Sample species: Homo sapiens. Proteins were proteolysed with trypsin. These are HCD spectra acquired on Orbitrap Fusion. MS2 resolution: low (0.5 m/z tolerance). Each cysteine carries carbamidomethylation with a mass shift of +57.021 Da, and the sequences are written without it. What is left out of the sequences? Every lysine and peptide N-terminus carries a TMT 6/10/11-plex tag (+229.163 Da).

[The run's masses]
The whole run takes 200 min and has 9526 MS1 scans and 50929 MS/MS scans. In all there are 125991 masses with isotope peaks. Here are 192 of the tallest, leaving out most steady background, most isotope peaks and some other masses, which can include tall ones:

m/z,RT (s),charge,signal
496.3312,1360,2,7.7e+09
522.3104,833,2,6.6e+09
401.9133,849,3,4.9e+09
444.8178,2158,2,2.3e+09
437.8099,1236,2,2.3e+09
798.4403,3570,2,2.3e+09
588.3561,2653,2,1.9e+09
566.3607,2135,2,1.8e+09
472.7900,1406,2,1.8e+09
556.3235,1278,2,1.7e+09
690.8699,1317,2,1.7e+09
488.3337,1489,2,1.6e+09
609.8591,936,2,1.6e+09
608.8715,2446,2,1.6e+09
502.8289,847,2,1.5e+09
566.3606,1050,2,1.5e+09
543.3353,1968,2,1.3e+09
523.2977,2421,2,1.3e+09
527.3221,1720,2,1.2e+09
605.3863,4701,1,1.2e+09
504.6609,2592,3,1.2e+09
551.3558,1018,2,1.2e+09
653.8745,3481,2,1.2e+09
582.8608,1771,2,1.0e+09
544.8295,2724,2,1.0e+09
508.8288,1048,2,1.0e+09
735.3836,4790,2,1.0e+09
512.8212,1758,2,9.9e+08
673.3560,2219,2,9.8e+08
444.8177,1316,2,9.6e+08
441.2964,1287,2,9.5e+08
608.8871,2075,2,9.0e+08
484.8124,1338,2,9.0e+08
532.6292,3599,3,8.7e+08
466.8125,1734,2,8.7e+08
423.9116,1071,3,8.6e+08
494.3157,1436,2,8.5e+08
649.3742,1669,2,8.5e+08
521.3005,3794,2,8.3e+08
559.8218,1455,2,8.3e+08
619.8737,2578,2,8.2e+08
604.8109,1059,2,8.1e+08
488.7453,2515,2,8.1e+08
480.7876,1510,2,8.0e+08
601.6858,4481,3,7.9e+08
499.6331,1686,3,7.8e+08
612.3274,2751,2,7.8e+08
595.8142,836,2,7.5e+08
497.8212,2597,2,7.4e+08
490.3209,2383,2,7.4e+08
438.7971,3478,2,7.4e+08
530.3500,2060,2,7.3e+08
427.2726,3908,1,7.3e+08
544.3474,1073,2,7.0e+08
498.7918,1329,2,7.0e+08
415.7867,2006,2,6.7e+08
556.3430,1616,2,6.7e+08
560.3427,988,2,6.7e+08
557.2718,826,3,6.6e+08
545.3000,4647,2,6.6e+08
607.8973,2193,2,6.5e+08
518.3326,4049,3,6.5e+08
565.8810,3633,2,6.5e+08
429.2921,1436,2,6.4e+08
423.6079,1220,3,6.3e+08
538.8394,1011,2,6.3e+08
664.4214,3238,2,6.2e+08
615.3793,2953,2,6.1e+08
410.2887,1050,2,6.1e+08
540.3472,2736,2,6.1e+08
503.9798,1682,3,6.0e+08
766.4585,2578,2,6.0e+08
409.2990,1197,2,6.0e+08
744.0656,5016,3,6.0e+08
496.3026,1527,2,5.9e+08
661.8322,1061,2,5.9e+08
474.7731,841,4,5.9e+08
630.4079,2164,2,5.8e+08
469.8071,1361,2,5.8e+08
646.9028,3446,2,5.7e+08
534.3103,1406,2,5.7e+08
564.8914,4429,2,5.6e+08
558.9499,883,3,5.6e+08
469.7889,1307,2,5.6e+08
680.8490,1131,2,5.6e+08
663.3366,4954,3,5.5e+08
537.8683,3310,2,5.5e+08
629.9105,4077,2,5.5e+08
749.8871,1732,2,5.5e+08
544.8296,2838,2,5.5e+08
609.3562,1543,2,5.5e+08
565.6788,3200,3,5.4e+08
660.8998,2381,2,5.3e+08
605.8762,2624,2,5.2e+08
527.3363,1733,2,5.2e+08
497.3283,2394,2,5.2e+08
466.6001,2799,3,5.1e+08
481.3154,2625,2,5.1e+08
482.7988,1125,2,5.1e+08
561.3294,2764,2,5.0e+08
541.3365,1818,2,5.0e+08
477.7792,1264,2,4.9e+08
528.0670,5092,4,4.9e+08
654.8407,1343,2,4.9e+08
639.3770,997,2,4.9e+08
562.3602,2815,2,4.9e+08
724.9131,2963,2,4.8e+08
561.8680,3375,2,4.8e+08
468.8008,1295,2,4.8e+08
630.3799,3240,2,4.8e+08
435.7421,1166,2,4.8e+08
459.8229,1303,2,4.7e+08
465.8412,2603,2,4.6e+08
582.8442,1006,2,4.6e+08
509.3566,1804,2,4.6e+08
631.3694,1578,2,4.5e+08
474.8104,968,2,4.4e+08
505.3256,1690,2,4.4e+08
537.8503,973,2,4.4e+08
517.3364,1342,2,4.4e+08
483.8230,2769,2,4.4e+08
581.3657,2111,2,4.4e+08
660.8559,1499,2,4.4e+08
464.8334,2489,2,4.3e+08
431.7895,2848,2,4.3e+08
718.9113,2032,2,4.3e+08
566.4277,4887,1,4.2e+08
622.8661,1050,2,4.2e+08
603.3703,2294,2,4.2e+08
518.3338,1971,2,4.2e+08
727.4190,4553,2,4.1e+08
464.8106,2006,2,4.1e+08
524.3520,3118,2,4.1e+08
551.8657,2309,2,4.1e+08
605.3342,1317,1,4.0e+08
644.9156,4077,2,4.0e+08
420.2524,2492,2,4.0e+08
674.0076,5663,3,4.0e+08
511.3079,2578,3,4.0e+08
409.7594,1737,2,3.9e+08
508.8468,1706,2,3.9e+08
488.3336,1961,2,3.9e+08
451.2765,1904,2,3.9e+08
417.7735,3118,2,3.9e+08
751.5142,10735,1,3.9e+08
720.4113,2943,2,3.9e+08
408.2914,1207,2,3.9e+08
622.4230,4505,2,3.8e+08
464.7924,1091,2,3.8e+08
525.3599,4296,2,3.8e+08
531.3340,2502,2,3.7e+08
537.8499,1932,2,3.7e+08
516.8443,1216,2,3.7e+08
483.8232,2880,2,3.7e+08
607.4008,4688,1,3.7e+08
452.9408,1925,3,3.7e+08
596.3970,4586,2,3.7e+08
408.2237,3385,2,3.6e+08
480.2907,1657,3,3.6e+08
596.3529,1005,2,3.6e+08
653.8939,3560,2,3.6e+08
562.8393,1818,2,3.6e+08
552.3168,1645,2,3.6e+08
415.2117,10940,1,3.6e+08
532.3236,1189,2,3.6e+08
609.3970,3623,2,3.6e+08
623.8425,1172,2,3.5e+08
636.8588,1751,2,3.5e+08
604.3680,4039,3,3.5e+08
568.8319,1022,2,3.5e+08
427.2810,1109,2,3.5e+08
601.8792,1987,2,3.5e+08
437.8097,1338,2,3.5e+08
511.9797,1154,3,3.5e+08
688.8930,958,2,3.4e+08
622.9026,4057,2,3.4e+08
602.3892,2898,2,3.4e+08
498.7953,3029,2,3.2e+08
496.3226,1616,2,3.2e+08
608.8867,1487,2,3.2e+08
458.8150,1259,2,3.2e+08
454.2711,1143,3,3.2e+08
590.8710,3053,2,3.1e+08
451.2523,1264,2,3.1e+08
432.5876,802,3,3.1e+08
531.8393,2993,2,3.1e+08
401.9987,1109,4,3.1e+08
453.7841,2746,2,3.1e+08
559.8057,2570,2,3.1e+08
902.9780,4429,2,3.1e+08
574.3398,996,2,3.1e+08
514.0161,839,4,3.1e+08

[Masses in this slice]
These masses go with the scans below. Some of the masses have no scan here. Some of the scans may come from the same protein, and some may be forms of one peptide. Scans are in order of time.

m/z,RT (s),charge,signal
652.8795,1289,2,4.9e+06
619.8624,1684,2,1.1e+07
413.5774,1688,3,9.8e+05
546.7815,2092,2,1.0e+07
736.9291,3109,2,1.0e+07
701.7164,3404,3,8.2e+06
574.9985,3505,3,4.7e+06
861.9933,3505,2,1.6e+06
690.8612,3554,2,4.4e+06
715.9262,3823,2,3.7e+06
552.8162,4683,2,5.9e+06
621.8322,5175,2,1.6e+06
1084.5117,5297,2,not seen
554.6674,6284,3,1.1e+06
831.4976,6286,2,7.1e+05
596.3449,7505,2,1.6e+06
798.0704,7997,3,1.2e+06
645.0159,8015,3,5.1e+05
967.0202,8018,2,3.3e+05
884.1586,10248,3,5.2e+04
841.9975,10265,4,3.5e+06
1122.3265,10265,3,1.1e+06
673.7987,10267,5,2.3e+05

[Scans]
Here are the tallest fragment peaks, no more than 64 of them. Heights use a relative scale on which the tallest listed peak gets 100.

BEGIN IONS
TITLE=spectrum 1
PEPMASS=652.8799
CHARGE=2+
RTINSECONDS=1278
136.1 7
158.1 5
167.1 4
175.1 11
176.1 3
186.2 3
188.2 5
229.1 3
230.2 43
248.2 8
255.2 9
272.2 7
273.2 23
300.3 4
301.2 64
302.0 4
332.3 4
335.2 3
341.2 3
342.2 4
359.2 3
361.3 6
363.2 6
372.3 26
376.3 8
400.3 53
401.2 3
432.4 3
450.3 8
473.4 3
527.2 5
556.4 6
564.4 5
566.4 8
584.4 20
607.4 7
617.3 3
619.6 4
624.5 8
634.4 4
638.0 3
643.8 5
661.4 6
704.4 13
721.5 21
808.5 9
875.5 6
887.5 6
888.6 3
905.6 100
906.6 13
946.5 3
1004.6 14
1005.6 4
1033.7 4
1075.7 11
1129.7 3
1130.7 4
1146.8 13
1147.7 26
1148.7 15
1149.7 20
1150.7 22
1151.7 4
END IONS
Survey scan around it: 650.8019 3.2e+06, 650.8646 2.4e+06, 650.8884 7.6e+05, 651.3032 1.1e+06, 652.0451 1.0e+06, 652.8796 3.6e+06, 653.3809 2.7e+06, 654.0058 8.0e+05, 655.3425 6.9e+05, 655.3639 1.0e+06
Best match: AVPSPPPASPR
Confidence: 99%
Runners-up: none close
Matched peaks:
158.1  y1-NH3
175.1  y1
255.2  y2-NH3 or y5-H2O^2
272.2  y2
273.2  a1
301.2  b1
341.2  y3-H2O
342.2  y3-NH3
359.2  y3
361.3  y7^2
372.3  a2
400.3  b2
401.2  b2 isotope
556.4  a4
566.4  b4-H2O
584.4  b4
607.4  y6-NH3
624.5  y6
704.4  y7-NH3
721.5  y7
808.5  y8
875.5  b7
887.5  y9-H2O
905.6  y9
906.6  y9 isotope
946.5  b8
1004.6  y10
1033.7  b9
1130.7  b10

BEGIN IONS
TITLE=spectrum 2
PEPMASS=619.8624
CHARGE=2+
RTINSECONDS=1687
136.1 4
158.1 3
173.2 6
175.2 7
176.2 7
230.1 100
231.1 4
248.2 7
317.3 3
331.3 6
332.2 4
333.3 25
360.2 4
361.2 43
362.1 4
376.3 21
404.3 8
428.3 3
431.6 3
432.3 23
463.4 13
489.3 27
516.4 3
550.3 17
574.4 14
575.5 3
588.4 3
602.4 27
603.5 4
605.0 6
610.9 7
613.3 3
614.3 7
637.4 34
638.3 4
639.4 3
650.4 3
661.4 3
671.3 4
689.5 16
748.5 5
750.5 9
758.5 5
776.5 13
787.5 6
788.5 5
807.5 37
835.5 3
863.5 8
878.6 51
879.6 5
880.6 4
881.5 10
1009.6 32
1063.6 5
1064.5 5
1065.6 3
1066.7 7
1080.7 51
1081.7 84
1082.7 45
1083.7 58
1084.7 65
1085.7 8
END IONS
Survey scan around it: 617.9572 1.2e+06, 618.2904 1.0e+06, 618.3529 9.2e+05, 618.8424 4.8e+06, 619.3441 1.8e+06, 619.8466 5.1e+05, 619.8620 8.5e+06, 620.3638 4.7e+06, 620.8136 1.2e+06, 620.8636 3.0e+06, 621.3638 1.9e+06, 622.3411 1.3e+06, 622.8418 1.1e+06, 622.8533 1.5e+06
Best match: MAGLSSSK
Confidence: 99%
Runners-up: none close
Matched peaks:
333.3  a1
361.2  b1
362.1  b1 isotope
376.3  y1
432.3  b2
463.4  y2
489.3  b3
550.3  y3
574.4  a4
602.4  b4
603.5  b4 isotope
610.9  p-H2O^2
637.4  y4
638.3  y4 isotope
661.4  a5
671.3  b5-H2O
689.5  b5
748.5  a6
750.5  y5
758.5  b6-H2O
776.5  b6
807.5  y6
835.5  a7
863.5  b7
878.6  y7
879.6  y7 isotope

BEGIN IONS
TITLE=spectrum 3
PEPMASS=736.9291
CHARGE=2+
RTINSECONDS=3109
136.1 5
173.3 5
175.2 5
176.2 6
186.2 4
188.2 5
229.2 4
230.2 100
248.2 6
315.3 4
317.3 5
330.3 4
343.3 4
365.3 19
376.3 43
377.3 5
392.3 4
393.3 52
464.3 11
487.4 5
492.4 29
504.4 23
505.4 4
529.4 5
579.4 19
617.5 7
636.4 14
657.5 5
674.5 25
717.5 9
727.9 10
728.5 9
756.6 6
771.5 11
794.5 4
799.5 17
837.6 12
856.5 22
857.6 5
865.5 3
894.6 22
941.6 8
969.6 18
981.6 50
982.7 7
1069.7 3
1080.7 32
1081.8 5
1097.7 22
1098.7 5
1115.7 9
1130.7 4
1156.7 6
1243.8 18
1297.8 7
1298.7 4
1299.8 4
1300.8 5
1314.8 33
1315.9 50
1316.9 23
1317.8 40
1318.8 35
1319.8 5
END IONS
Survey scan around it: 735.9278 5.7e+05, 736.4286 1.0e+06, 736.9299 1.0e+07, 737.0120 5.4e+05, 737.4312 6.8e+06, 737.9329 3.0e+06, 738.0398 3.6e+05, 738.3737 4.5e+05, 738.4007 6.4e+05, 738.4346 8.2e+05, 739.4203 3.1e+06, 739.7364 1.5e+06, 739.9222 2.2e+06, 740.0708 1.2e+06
Best match: YVSGYGLQK
Confidence: 99%
Runners-up: none close
Matched peaks:
136.1  immonium Y
365.3  a1
376.3  y1
377.3  y1 isotope
393.3  b1
464.3  a2
487.4  y2-NH3
492.4  b2
504.4  y2
505.4  y2 isotope
579.4  b3
617.5  y3
636.4  b4
657.5  y4-NH3
674.5  y4
727.9  p-H2O^2
771.5  a5
799.5  b5
837.6  y5
856.5  b6
857.6  b6 isotope
894.6  y6
941.6  a7
969.6  b7
981.6  y7
982.7  y7 isotope
1069.7  a8
1080.7  y8
1081.8  y8 isotope
1097.7  b8
1098.7  b8 isotope

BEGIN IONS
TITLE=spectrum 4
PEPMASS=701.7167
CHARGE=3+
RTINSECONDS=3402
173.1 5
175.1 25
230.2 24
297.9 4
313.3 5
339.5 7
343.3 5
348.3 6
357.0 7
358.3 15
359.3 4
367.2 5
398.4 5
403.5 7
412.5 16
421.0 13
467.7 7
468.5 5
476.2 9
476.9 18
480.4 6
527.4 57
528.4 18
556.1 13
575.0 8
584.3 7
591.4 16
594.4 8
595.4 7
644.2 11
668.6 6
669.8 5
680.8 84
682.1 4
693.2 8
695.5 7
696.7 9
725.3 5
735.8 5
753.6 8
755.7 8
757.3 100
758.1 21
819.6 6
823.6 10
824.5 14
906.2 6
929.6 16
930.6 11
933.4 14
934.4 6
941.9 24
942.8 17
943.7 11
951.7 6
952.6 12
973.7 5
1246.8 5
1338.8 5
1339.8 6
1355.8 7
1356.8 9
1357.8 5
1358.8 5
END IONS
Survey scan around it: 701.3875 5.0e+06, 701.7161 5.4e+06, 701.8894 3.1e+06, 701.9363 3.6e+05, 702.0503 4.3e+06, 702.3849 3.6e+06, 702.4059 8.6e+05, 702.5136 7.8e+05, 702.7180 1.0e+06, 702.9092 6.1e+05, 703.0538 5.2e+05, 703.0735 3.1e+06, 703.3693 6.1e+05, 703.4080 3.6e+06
Best match: no peptide assigned

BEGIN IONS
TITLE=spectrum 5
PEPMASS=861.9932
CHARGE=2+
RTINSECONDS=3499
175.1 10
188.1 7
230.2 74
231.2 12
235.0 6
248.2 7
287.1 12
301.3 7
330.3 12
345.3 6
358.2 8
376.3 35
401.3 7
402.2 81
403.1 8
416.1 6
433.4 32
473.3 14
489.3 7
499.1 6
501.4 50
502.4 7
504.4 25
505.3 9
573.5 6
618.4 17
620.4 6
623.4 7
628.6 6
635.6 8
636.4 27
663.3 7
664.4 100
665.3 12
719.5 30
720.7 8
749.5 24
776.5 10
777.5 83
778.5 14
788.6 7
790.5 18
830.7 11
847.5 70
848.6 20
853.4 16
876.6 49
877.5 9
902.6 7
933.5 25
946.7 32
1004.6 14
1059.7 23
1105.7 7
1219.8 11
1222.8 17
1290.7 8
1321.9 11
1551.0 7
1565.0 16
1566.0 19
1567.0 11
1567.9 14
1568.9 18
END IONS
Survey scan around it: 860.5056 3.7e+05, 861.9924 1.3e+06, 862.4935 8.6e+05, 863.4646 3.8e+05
Best match: GDVYLVGATNAGK
Confidence: 99%
Runners-up: none close
Matched peaks:
287.1  b1
358.2  y1-H2O
376.3  y1
402.2  b2
403.1  b2 isotope
433.4  y2
473.3  a3
501.4  b3
502.4  b3 isotope
504.4  y3
505.3  y3 isotope
618.4  y4
636.4  a4
664.4  b4
665.3  b4 isotope
719.5  y5
720.7  y5 isotope
749.5  a5
777.5  b5
778.5  b5 isotope
790.5  y6
847.5  y7
848.6  y7 isotope
853.4  p-H2O^2
876.6  b6
877.5  b6 isotope
933.5  b7
946.7  y8
1004.6  b8
1059.7  y9
1105.7  b9
1219.8  b10
1222.8  y10
1290.7  b11
1321.9  y11

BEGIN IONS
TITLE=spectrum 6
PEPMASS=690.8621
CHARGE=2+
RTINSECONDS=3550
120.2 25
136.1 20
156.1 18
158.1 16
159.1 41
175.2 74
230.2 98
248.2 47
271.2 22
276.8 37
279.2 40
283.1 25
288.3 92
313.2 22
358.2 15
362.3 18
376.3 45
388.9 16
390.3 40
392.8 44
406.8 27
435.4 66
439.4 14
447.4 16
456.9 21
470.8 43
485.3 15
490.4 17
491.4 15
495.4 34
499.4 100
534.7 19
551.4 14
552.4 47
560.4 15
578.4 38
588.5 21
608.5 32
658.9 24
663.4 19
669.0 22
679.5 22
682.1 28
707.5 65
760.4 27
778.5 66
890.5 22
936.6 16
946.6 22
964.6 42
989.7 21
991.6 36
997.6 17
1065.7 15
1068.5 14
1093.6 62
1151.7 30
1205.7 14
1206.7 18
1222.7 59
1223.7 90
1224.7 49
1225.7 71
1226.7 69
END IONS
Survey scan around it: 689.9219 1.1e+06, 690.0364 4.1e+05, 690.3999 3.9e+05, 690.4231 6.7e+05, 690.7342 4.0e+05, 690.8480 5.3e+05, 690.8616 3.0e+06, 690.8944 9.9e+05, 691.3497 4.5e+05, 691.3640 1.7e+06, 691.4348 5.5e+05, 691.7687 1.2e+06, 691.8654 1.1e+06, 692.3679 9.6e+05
Best match: CTSISWELR
Confidence: 99%
Runners-up: none close
Matched peaks:
158.1  y1-NH3
159.1  immonium W
175.2  y1
271.2  y2-NH3
288.3  y2
362.3  a1
390.3  b1
491.4  b2
560.4  b3-H2O
578.4  b3
663.4  a4
682.1  p-H2O^2
760.4  b5-H2O
778.5  b5
890.5  y7
936.6  a6
946.6  b6-H2O
964.6  b6
991.6  y8
1093.6  b7
1206.7  b8

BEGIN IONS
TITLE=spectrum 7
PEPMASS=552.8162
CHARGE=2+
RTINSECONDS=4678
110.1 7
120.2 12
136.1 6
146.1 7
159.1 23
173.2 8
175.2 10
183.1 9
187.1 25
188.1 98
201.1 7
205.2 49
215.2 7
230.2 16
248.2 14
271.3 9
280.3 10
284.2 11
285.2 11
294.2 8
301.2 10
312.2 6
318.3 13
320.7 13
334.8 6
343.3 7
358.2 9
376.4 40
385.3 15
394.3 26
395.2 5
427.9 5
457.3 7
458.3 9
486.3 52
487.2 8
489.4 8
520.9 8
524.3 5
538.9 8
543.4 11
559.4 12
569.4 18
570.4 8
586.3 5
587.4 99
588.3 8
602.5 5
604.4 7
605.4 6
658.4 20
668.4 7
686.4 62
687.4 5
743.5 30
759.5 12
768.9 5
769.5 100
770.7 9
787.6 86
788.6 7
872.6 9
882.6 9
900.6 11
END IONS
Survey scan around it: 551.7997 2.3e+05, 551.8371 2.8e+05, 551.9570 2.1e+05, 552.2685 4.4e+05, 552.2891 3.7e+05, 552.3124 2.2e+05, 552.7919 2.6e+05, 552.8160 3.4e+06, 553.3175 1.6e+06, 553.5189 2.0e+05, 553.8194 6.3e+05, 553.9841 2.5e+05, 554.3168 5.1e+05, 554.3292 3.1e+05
Best match: AGQTVTIW
Confidence: 99%
Runners-up: none close
Matched peaks:
159.1  immonium W
187.1  y1-H2O
205.2  y1
301.2  b1
318.3  y2
358.2  b2
458.3  a3
486.3  b3
487.2  b3 isotope
559.4  a4
569.4  b4-H2O
587.4  b4
588.3  b4 isotope
658.4  a5
668.4  b5-H2O
686.4  b5
687.4  b5 isotope
759.5  a6
769.5  b6-H2O
770.7  b6-H2O isotope
787.6  b6
788.6  b6 isotope
882.6  b7-H2O
900.6  b7

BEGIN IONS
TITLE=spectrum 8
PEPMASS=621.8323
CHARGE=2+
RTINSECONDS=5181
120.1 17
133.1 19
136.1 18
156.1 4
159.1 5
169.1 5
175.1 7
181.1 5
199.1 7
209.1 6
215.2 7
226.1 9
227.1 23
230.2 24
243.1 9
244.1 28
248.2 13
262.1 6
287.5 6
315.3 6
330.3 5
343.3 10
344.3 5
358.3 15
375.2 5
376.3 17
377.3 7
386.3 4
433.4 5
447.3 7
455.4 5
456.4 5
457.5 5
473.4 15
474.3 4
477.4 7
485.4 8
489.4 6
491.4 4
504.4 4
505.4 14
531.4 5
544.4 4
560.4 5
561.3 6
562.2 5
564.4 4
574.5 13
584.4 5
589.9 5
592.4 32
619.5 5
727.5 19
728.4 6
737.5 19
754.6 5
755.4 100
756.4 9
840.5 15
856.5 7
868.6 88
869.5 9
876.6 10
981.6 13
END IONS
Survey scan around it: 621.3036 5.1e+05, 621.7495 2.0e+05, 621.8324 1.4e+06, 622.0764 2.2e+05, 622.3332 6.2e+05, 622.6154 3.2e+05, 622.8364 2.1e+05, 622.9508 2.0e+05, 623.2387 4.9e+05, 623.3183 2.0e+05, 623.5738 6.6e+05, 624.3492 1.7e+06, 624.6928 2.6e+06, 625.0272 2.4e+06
Best match: QFSYLIEN
Confidence: 99%
Runners-up: none close
Matched peaks:
120.1  immonium F
133.1  y1
136.1  immonium Y
244.1  y2-H2O
262.1  y2
330.3  a1
358.3  b1
375.2  y3
477.4  a2
505.4  b2
564.4  a3
574.5  b3-H2O
592.4  b3
737.5  b4-H2O
755.4  b4
756.4  b4 isotope
840.5  a5
868.6  b5
869.5  b5 isotope
981.6  b6

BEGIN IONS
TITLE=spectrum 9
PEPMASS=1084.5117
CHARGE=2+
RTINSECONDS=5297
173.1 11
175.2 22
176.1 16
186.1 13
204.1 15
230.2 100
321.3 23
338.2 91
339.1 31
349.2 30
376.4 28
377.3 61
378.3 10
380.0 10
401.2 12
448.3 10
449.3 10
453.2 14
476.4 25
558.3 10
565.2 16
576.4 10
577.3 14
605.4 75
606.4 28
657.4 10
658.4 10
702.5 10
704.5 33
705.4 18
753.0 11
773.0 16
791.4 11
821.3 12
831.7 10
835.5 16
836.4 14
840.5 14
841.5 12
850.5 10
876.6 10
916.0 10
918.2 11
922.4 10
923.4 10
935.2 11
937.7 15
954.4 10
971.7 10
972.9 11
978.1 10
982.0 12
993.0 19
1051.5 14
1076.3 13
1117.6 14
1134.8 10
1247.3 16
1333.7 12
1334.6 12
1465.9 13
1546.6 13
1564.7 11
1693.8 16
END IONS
Best match: FVEVMSEYNATQSDYR
Confidence: 99%
Runners-up: none close
Matched peaks:
175.2  y1
321.3  y2-NH3
338.2  y2
349.2  a1
377.3  b1
378.3  b1 isotope
448.3  a2
453.2  y3
476.4  b2
577.3  a3
605.4  b3
606.4  b3 isotope
704.5  b4
705.4  b4 isotope
835.5  b5
840.5  y7
922.4  b6
954.4  y8
1051.5  b7
1117.6  y9
1333.7  y11
1334.6  y11 isotope

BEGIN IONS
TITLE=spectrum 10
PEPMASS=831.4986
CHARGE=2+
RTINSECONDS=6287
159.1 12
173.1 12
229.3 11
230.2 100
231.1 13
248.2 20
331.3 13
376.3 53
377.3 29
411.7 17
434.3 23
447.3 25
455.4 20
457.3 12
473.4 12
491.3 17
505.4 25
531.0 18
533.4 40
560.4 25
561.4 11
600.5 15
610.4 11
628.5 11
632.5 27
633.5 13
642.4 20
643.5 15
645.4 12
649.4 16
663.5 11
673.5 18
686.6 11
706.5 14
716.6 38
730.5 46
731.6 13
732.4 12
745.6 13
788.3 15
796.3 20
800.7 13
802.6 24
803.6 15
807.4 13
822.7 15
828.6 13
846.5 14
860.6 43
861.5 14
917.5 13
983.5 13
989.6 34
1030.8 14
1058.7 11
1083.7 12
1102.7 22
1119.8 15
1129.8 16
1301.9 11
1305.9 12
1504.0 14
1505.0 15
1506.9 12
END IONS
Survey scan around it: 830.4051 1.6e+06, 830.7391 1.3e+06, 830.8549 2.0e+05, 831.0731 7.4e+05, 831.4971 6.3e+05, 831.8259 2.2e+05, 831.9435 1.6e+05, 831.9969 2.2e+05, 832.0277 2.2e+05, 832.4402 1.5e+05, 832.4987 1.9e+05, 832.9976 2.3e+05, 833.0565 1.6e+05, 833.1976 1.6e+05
Best match: FGVVLDEIKPS
Confidence: 99%
Runners-up: none close
Matched peaks:
377.3  b1
434.3  b2
505.4  a3
533.4  b3
560.4  y3
561.4  y3 isotope
632.5  b4
633.5  b4 isotope
673.5  y4
730.5  b9^2
745.6  b5
802.6  y5
803.6  y5 isotope
822.7  p-H2O^2
860.6  b6
861.5  b6 isotope
917.5  y6
989.6  b7
1030.8  y7
1102.7  b8
1129.8  y8

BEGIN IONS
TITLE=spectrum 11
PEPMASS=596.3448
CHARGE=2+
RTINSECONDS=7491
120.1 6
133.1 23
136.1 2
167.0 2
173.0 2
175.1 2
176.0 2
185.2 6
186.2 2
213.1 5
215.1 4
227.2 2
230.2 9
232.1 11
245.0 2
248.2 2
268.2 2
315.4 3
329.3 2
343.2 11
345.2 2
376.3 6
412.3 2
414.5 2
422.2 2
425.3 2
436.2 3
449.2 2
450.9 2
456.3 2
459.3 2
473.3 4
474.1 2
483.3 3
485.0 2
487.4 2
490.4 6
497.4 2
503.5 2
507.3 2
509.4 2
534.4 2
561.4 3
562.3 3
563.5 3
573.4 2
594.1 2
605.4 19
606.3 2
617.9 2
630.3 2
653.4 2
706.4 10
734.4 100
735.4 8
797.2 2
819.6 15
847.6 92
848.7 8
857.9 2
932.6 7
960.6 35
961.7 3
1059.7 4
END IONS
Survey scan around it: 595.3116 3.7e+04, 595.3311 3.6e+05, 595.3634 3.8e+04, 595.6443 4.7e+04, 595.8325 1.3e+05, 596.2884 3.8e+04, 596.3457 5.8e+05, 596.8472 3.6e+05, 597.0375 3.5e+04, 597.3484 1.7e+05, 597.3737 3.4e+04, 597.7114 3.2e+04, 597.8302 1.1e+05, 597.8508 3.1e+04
Best match: IFDEILVN
Confidence: 99%
Runners-up: none close
Matched peaks:
120.1  immonium F
133.1  y1
215.1  y2-NH3
232.1  y2
315.4  a1
343.2  b1
490.4  b2
605.4  b3
606.3  b3 isotope
706.4  a4
734.4  b4
735.4  b4 isotope
819.6  a5
847.6  b5
848.7  b5 isotope
932.6  a6
960.6  b6
961.7  b6 isotope
1059.7  b7

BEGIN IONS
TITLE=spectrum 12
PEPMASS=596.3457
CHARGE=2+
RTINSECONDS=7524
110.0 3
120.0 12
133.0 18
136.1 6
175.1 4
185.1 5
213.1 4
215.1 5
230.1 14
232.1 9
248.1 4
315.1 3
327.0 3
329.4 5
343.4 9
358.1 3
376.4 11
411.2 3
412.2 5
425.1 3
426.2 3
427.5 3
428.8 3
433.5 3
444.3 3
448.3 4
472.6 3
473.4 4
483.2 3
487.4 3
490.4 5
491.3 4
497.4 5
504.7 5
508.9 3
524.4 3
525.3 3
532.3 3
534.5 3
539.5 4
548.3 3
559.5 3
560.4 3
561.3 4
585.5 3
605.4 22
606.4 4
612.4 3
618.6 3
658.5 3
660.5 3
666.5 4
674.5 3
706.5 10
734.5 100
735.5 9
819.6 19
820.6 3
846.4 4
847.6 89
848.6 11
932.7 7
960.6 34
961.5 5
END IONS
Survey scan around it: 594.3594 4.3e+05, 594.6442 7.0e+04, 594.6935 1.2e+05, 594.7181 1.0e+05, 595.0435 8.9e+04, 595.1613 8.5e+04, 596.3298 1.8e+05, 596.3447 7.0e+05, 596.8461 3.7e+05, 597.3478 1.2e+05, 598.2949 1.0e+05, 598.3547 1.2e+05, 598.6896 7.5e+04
The same precursor as scan 11. The peaks in common include scan 11's b1, b2, b3, b4, b5, b6, y1 and y2.
Best match: IFDEILVN
Confidence: 99%
Runners-up: none close
Matched peaks:
120.0  immonium F
133.0  y1
232.1  y2
343.4  b1
490.4  b2
605.4  b3
606.4  b3 isotope
706.5  a4
734.5  b4
735.5  b4 isotope
819.6  a5
847.6  b5
848.6  b5 isotope
932.7  a6
960.6  b6
961.5  b6 isotope

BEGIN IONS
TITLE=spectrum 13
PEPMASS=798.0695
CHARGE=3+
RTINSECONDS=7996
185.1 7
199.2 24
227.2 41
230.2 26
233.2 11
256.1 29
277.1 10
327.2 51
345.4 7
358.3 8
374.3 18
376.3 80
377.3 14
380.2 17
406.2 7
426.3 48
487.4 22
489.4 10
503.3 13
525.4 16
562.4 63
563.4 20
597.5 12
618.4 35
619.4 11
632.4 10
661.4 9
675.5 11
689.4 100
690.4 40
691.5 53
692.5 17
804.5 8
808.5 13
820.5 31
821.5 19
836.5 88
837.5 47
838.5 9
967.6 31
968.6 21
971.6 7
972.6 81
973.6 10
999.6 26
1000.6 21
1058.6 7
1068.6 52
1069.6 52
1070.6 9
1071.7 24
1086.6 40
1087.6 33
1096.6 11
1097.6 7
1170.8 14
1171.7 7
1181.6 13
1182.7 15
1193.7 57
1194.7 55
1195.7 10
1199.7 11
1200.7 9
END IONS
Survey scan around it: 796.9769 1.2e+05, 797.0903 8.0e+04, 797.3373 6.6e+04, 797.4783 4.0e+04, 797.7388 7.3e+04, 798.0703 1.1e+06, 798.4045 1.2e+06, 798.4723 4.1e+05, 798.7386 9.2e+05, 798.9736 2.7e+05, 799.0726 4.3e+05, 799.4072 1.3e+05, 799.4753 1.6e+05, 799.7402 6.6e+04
Best match: QEMAFYSLPEFEEWK
Confidence: 99%
Runners-up: none close
Matched peaks:
345.4  b4^2
358.3  b1
376.3  y1
377.3  y1 isotope
487.4  b2
562.4  y2
563.4  y2 isotope
597.5  y7^2
618.4  b3
619.4  b3 isotope
689.4  b4
690.4  b4 isotope
691.5  y3
692.5  y3 isotope
808.5  a5
820.5  y4
821.5  y4 isotope
836.5  b5
837.5  b5 isotope
967.6  y5
968.6  y5 isotope
971.6  a6
999.6  b6
1000.6  b6 isotope
1058.6  a7
1068.6  b7-H2O
1086.6  b7
1087.6  b7 isotope
1096.6  y6
1097.6  y6 isotope
1181.6  b8-H2O
1193.7  y7
1199.7  b8
1200.7  b8 isotope

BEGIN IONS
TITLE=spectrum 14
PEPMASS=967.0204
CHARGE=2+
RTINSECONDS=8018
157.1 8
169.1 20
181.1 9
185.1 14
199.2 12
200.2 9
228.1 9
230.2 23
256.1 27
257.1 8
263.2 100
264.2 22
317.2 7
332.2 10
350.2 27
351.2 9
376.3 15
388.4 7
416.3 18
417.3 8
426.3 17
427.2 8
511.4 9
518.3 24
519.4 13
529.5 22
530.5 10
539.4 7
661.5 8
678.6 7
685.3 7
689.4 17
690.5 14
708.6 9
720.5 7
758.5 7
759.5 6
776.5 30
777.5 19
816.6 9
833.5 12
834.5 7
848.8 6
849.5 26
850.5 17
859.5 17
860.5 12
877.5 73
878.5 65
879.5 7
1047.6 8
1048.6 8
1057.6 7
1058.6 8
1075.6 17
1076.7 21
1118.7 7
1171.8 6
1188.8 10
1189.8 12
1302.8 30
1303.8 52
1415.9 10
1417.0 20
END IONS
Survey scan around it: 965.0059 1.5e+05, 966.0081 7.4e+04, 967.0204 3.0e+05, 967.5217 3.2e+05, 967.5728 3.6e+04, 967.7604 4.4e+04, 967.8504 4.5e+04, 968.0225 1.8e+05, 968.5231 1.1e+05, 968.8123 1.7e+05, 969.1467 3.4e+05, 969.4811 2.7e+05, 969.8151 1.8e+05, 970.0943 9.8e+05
Best match: SVLCSTPTINIPASPF
Confidence: 99%
Runners-up: none close
Matched peaks:
263.2  y2
317.2  b1
332.2  y3-H2O
350.2  y3
351.2  y3 isotope
388.4  a2
416.3  b2
511.4  b3-H2O
518.3  y5
529.5  b3
530.5  b3 isotope
661.5  a4
689.4  b4
758.5  b5-H2O
776.5  b5
777.5  b5 isotope
849.5  a6
859.5  b6-H2O
860.5  b6-H2O isotope
877.5  b6
1047.6  a8
1057.6  b8-H2O
1075.6  b8
1171.8  b9-NH3
1188.8  b9
1302.8  b10
1415.9  b11

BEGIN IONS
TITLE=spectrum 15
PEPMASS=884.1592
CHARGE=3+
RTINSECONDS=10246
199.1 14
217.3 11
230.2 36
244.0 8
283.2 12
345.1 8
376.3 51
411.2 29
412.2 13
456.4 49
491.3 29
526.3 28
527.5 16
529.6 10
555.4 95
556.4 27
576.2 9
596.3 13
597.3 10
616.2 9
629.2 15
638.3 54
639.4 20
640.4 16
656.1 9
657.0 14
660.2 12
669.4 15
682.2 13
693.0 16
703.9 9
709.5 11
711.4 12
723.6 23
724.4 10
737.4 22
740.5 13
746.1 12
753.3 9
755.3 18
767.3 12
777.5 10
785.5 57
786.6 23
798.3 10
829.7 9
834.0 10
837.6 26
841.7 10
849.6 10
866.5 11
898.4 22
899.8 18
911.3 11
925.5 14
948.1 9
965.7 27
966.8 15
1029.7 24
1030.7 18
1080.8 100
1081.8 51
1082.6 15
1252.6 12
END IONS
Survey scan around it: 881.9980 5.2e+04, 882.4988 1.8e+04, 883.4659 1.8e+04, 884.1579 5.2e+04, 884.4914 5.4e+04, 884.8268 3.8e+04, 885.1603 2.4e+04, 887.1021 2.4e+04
Best match: LLVPANGADPTETLMLFFDK
Confidence: 99%
Runners-up: none close
Matched peaks:
376.3  y1
456.4  b2
491.3  y2
555.4  b3
556.4  b3 isotope
638.3  y3
639.4  y3 isotope
723.6  b5
737.4  y10^2
746.1  b13-H2O^2
755.3  b13^2
785.5  y4
786.6  y4 isotope
837.6  b6
965.7  b8
966.8  b8 isotope
1029.7  y6
1030.7  y6 isotope
1080.8  b18^2 or b9

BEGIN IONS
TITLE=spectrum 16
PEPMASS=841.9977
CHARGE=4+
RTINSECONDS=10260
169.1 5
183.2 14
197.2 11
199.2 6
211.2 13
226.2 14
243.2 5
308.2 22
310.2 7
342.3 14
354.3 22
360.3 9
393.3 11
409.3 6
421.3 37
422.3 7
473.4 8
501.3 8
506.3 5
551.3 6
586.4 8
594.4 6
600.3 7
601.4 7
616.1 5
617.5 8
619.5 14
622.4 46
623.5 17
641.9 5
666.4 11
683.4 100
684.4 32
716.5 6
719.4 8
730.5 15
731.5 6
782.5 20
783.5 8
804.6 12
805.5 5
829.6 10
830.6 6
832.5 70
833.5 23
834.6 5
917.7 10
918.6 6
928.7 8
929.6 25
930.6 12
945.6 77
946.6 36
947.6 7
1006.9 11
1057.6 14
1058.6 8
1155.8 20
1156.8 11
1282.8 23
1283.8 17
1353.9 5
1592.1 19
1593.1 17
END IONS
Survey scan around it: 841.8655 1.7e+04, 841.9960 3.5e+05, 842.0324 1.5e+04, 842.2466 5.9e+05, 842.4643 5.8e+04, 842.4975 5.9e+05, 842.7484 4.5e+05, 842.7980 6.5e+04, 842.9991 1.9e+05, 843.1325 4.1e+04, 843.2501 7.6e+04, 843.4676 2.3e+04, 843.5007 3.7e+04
Best match: FSSAPLIPLPTPPIIPVLPQQFVPPTNVR
Confidence: 99%
Runners-up: none close
Matched peaks:
342.3  y6^2
360.3  b5^2
473.4  b7^2
551.3  b3
586.4  y5
594.4  a4
622.4  b4
623.5  b4 isotope
641.9  y11^2
666.4  y6-NH3
683.4  y6
684.4  y6 isotope
719.4  b5
782.5  y7
783.5  y7 isotope
804.6  a6
832.5  b6
833.5  b6 isotope
917.7  a7
929.6  y8
930.6  y8 isotope
945.6  b7
946.6  b7 isotope
1006.9  y18^2
1057.6  y9
1058.6  y9 isotope
1155.8  b9
1156.8  b9 isotope
1282.8  y11
1283.8  y11 isotope
1353.9  b11
1592.1  y14
1593.1  y14 isotope

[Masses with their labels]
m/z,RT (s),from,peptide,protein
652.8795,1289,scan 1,AVPSPPPASPR,HTRA2
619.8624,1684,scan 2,MAGLSSSK,POLDIP3
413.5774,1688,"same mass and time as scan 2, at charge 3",MAGLSSSK,POLDIP3
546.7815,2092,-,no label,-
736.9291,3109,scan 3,YVSGYGLQK,PIGT
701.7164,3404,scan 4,no label,-
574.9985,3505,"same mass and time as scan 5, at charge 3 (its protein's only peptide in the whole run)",GDVYLVGATNAGK,NOA1 (rests on one peptide)
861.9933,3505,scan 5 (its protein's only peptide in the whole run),GDVYLVGATNAGK,NOA1 (rests on one peptide)
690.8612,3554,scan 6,CTSISWELR,PIGT
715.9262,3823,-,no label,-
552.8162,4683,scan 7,AGQTVTIW,LMNB1
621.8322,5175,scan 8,QFSYLIEN,MRPS2
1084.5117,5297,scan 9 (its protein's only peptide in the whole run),FVEVMSEYNATQSDYR,STX1A (rests on one peptide)
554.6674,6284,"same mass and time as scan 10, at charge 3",FGVVLDEIKPS,COPE
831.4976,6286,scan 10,FGVVLDEIKPS,COPE
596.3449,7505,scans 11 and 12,IFDEILVN,TOP2A (or a close relative)
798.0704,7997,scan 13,QEMAFYSLPEFEEWK,TOP2A
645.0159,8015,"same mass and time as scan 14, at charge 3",SVLCSTPTINIPASPF,PBK
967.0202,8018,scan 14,SVLCSTPTINIPASPF,PBK
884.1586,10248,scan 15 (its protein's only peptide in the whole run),LLVPANGADPTETLMLFFDK,TNFRSF10A (rests on one peptide)
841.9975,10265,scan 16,FSSAPLIPLPTPPIIPVLPQQFVPPTNVR,ESRP1
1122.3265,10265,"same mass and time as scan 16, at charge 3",FSSAPLIPLPTPPIIPVLPQQFVPPTNVR,ESRP1
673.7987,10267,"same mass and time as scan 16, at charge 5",FSSAPLIPLPTPPIIPVLPQQFVPPTNVR,ESRP1

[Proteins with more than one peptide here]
- Scans 3 and 6: 2 peptides of GPI-anchor transamidase component PIGT (PIGT, Q969N2). These scans cover residues 231-239 and 357-365 of its 578 residues.
- Scans 11, 12 and 13: 2 peptides of DNA topoisomerase 2-alpha (TOP2A, P11388). These scans cover residues 84-91 and 585-599 of its 1531 residues. 1 of the peptides could also come from a close relative.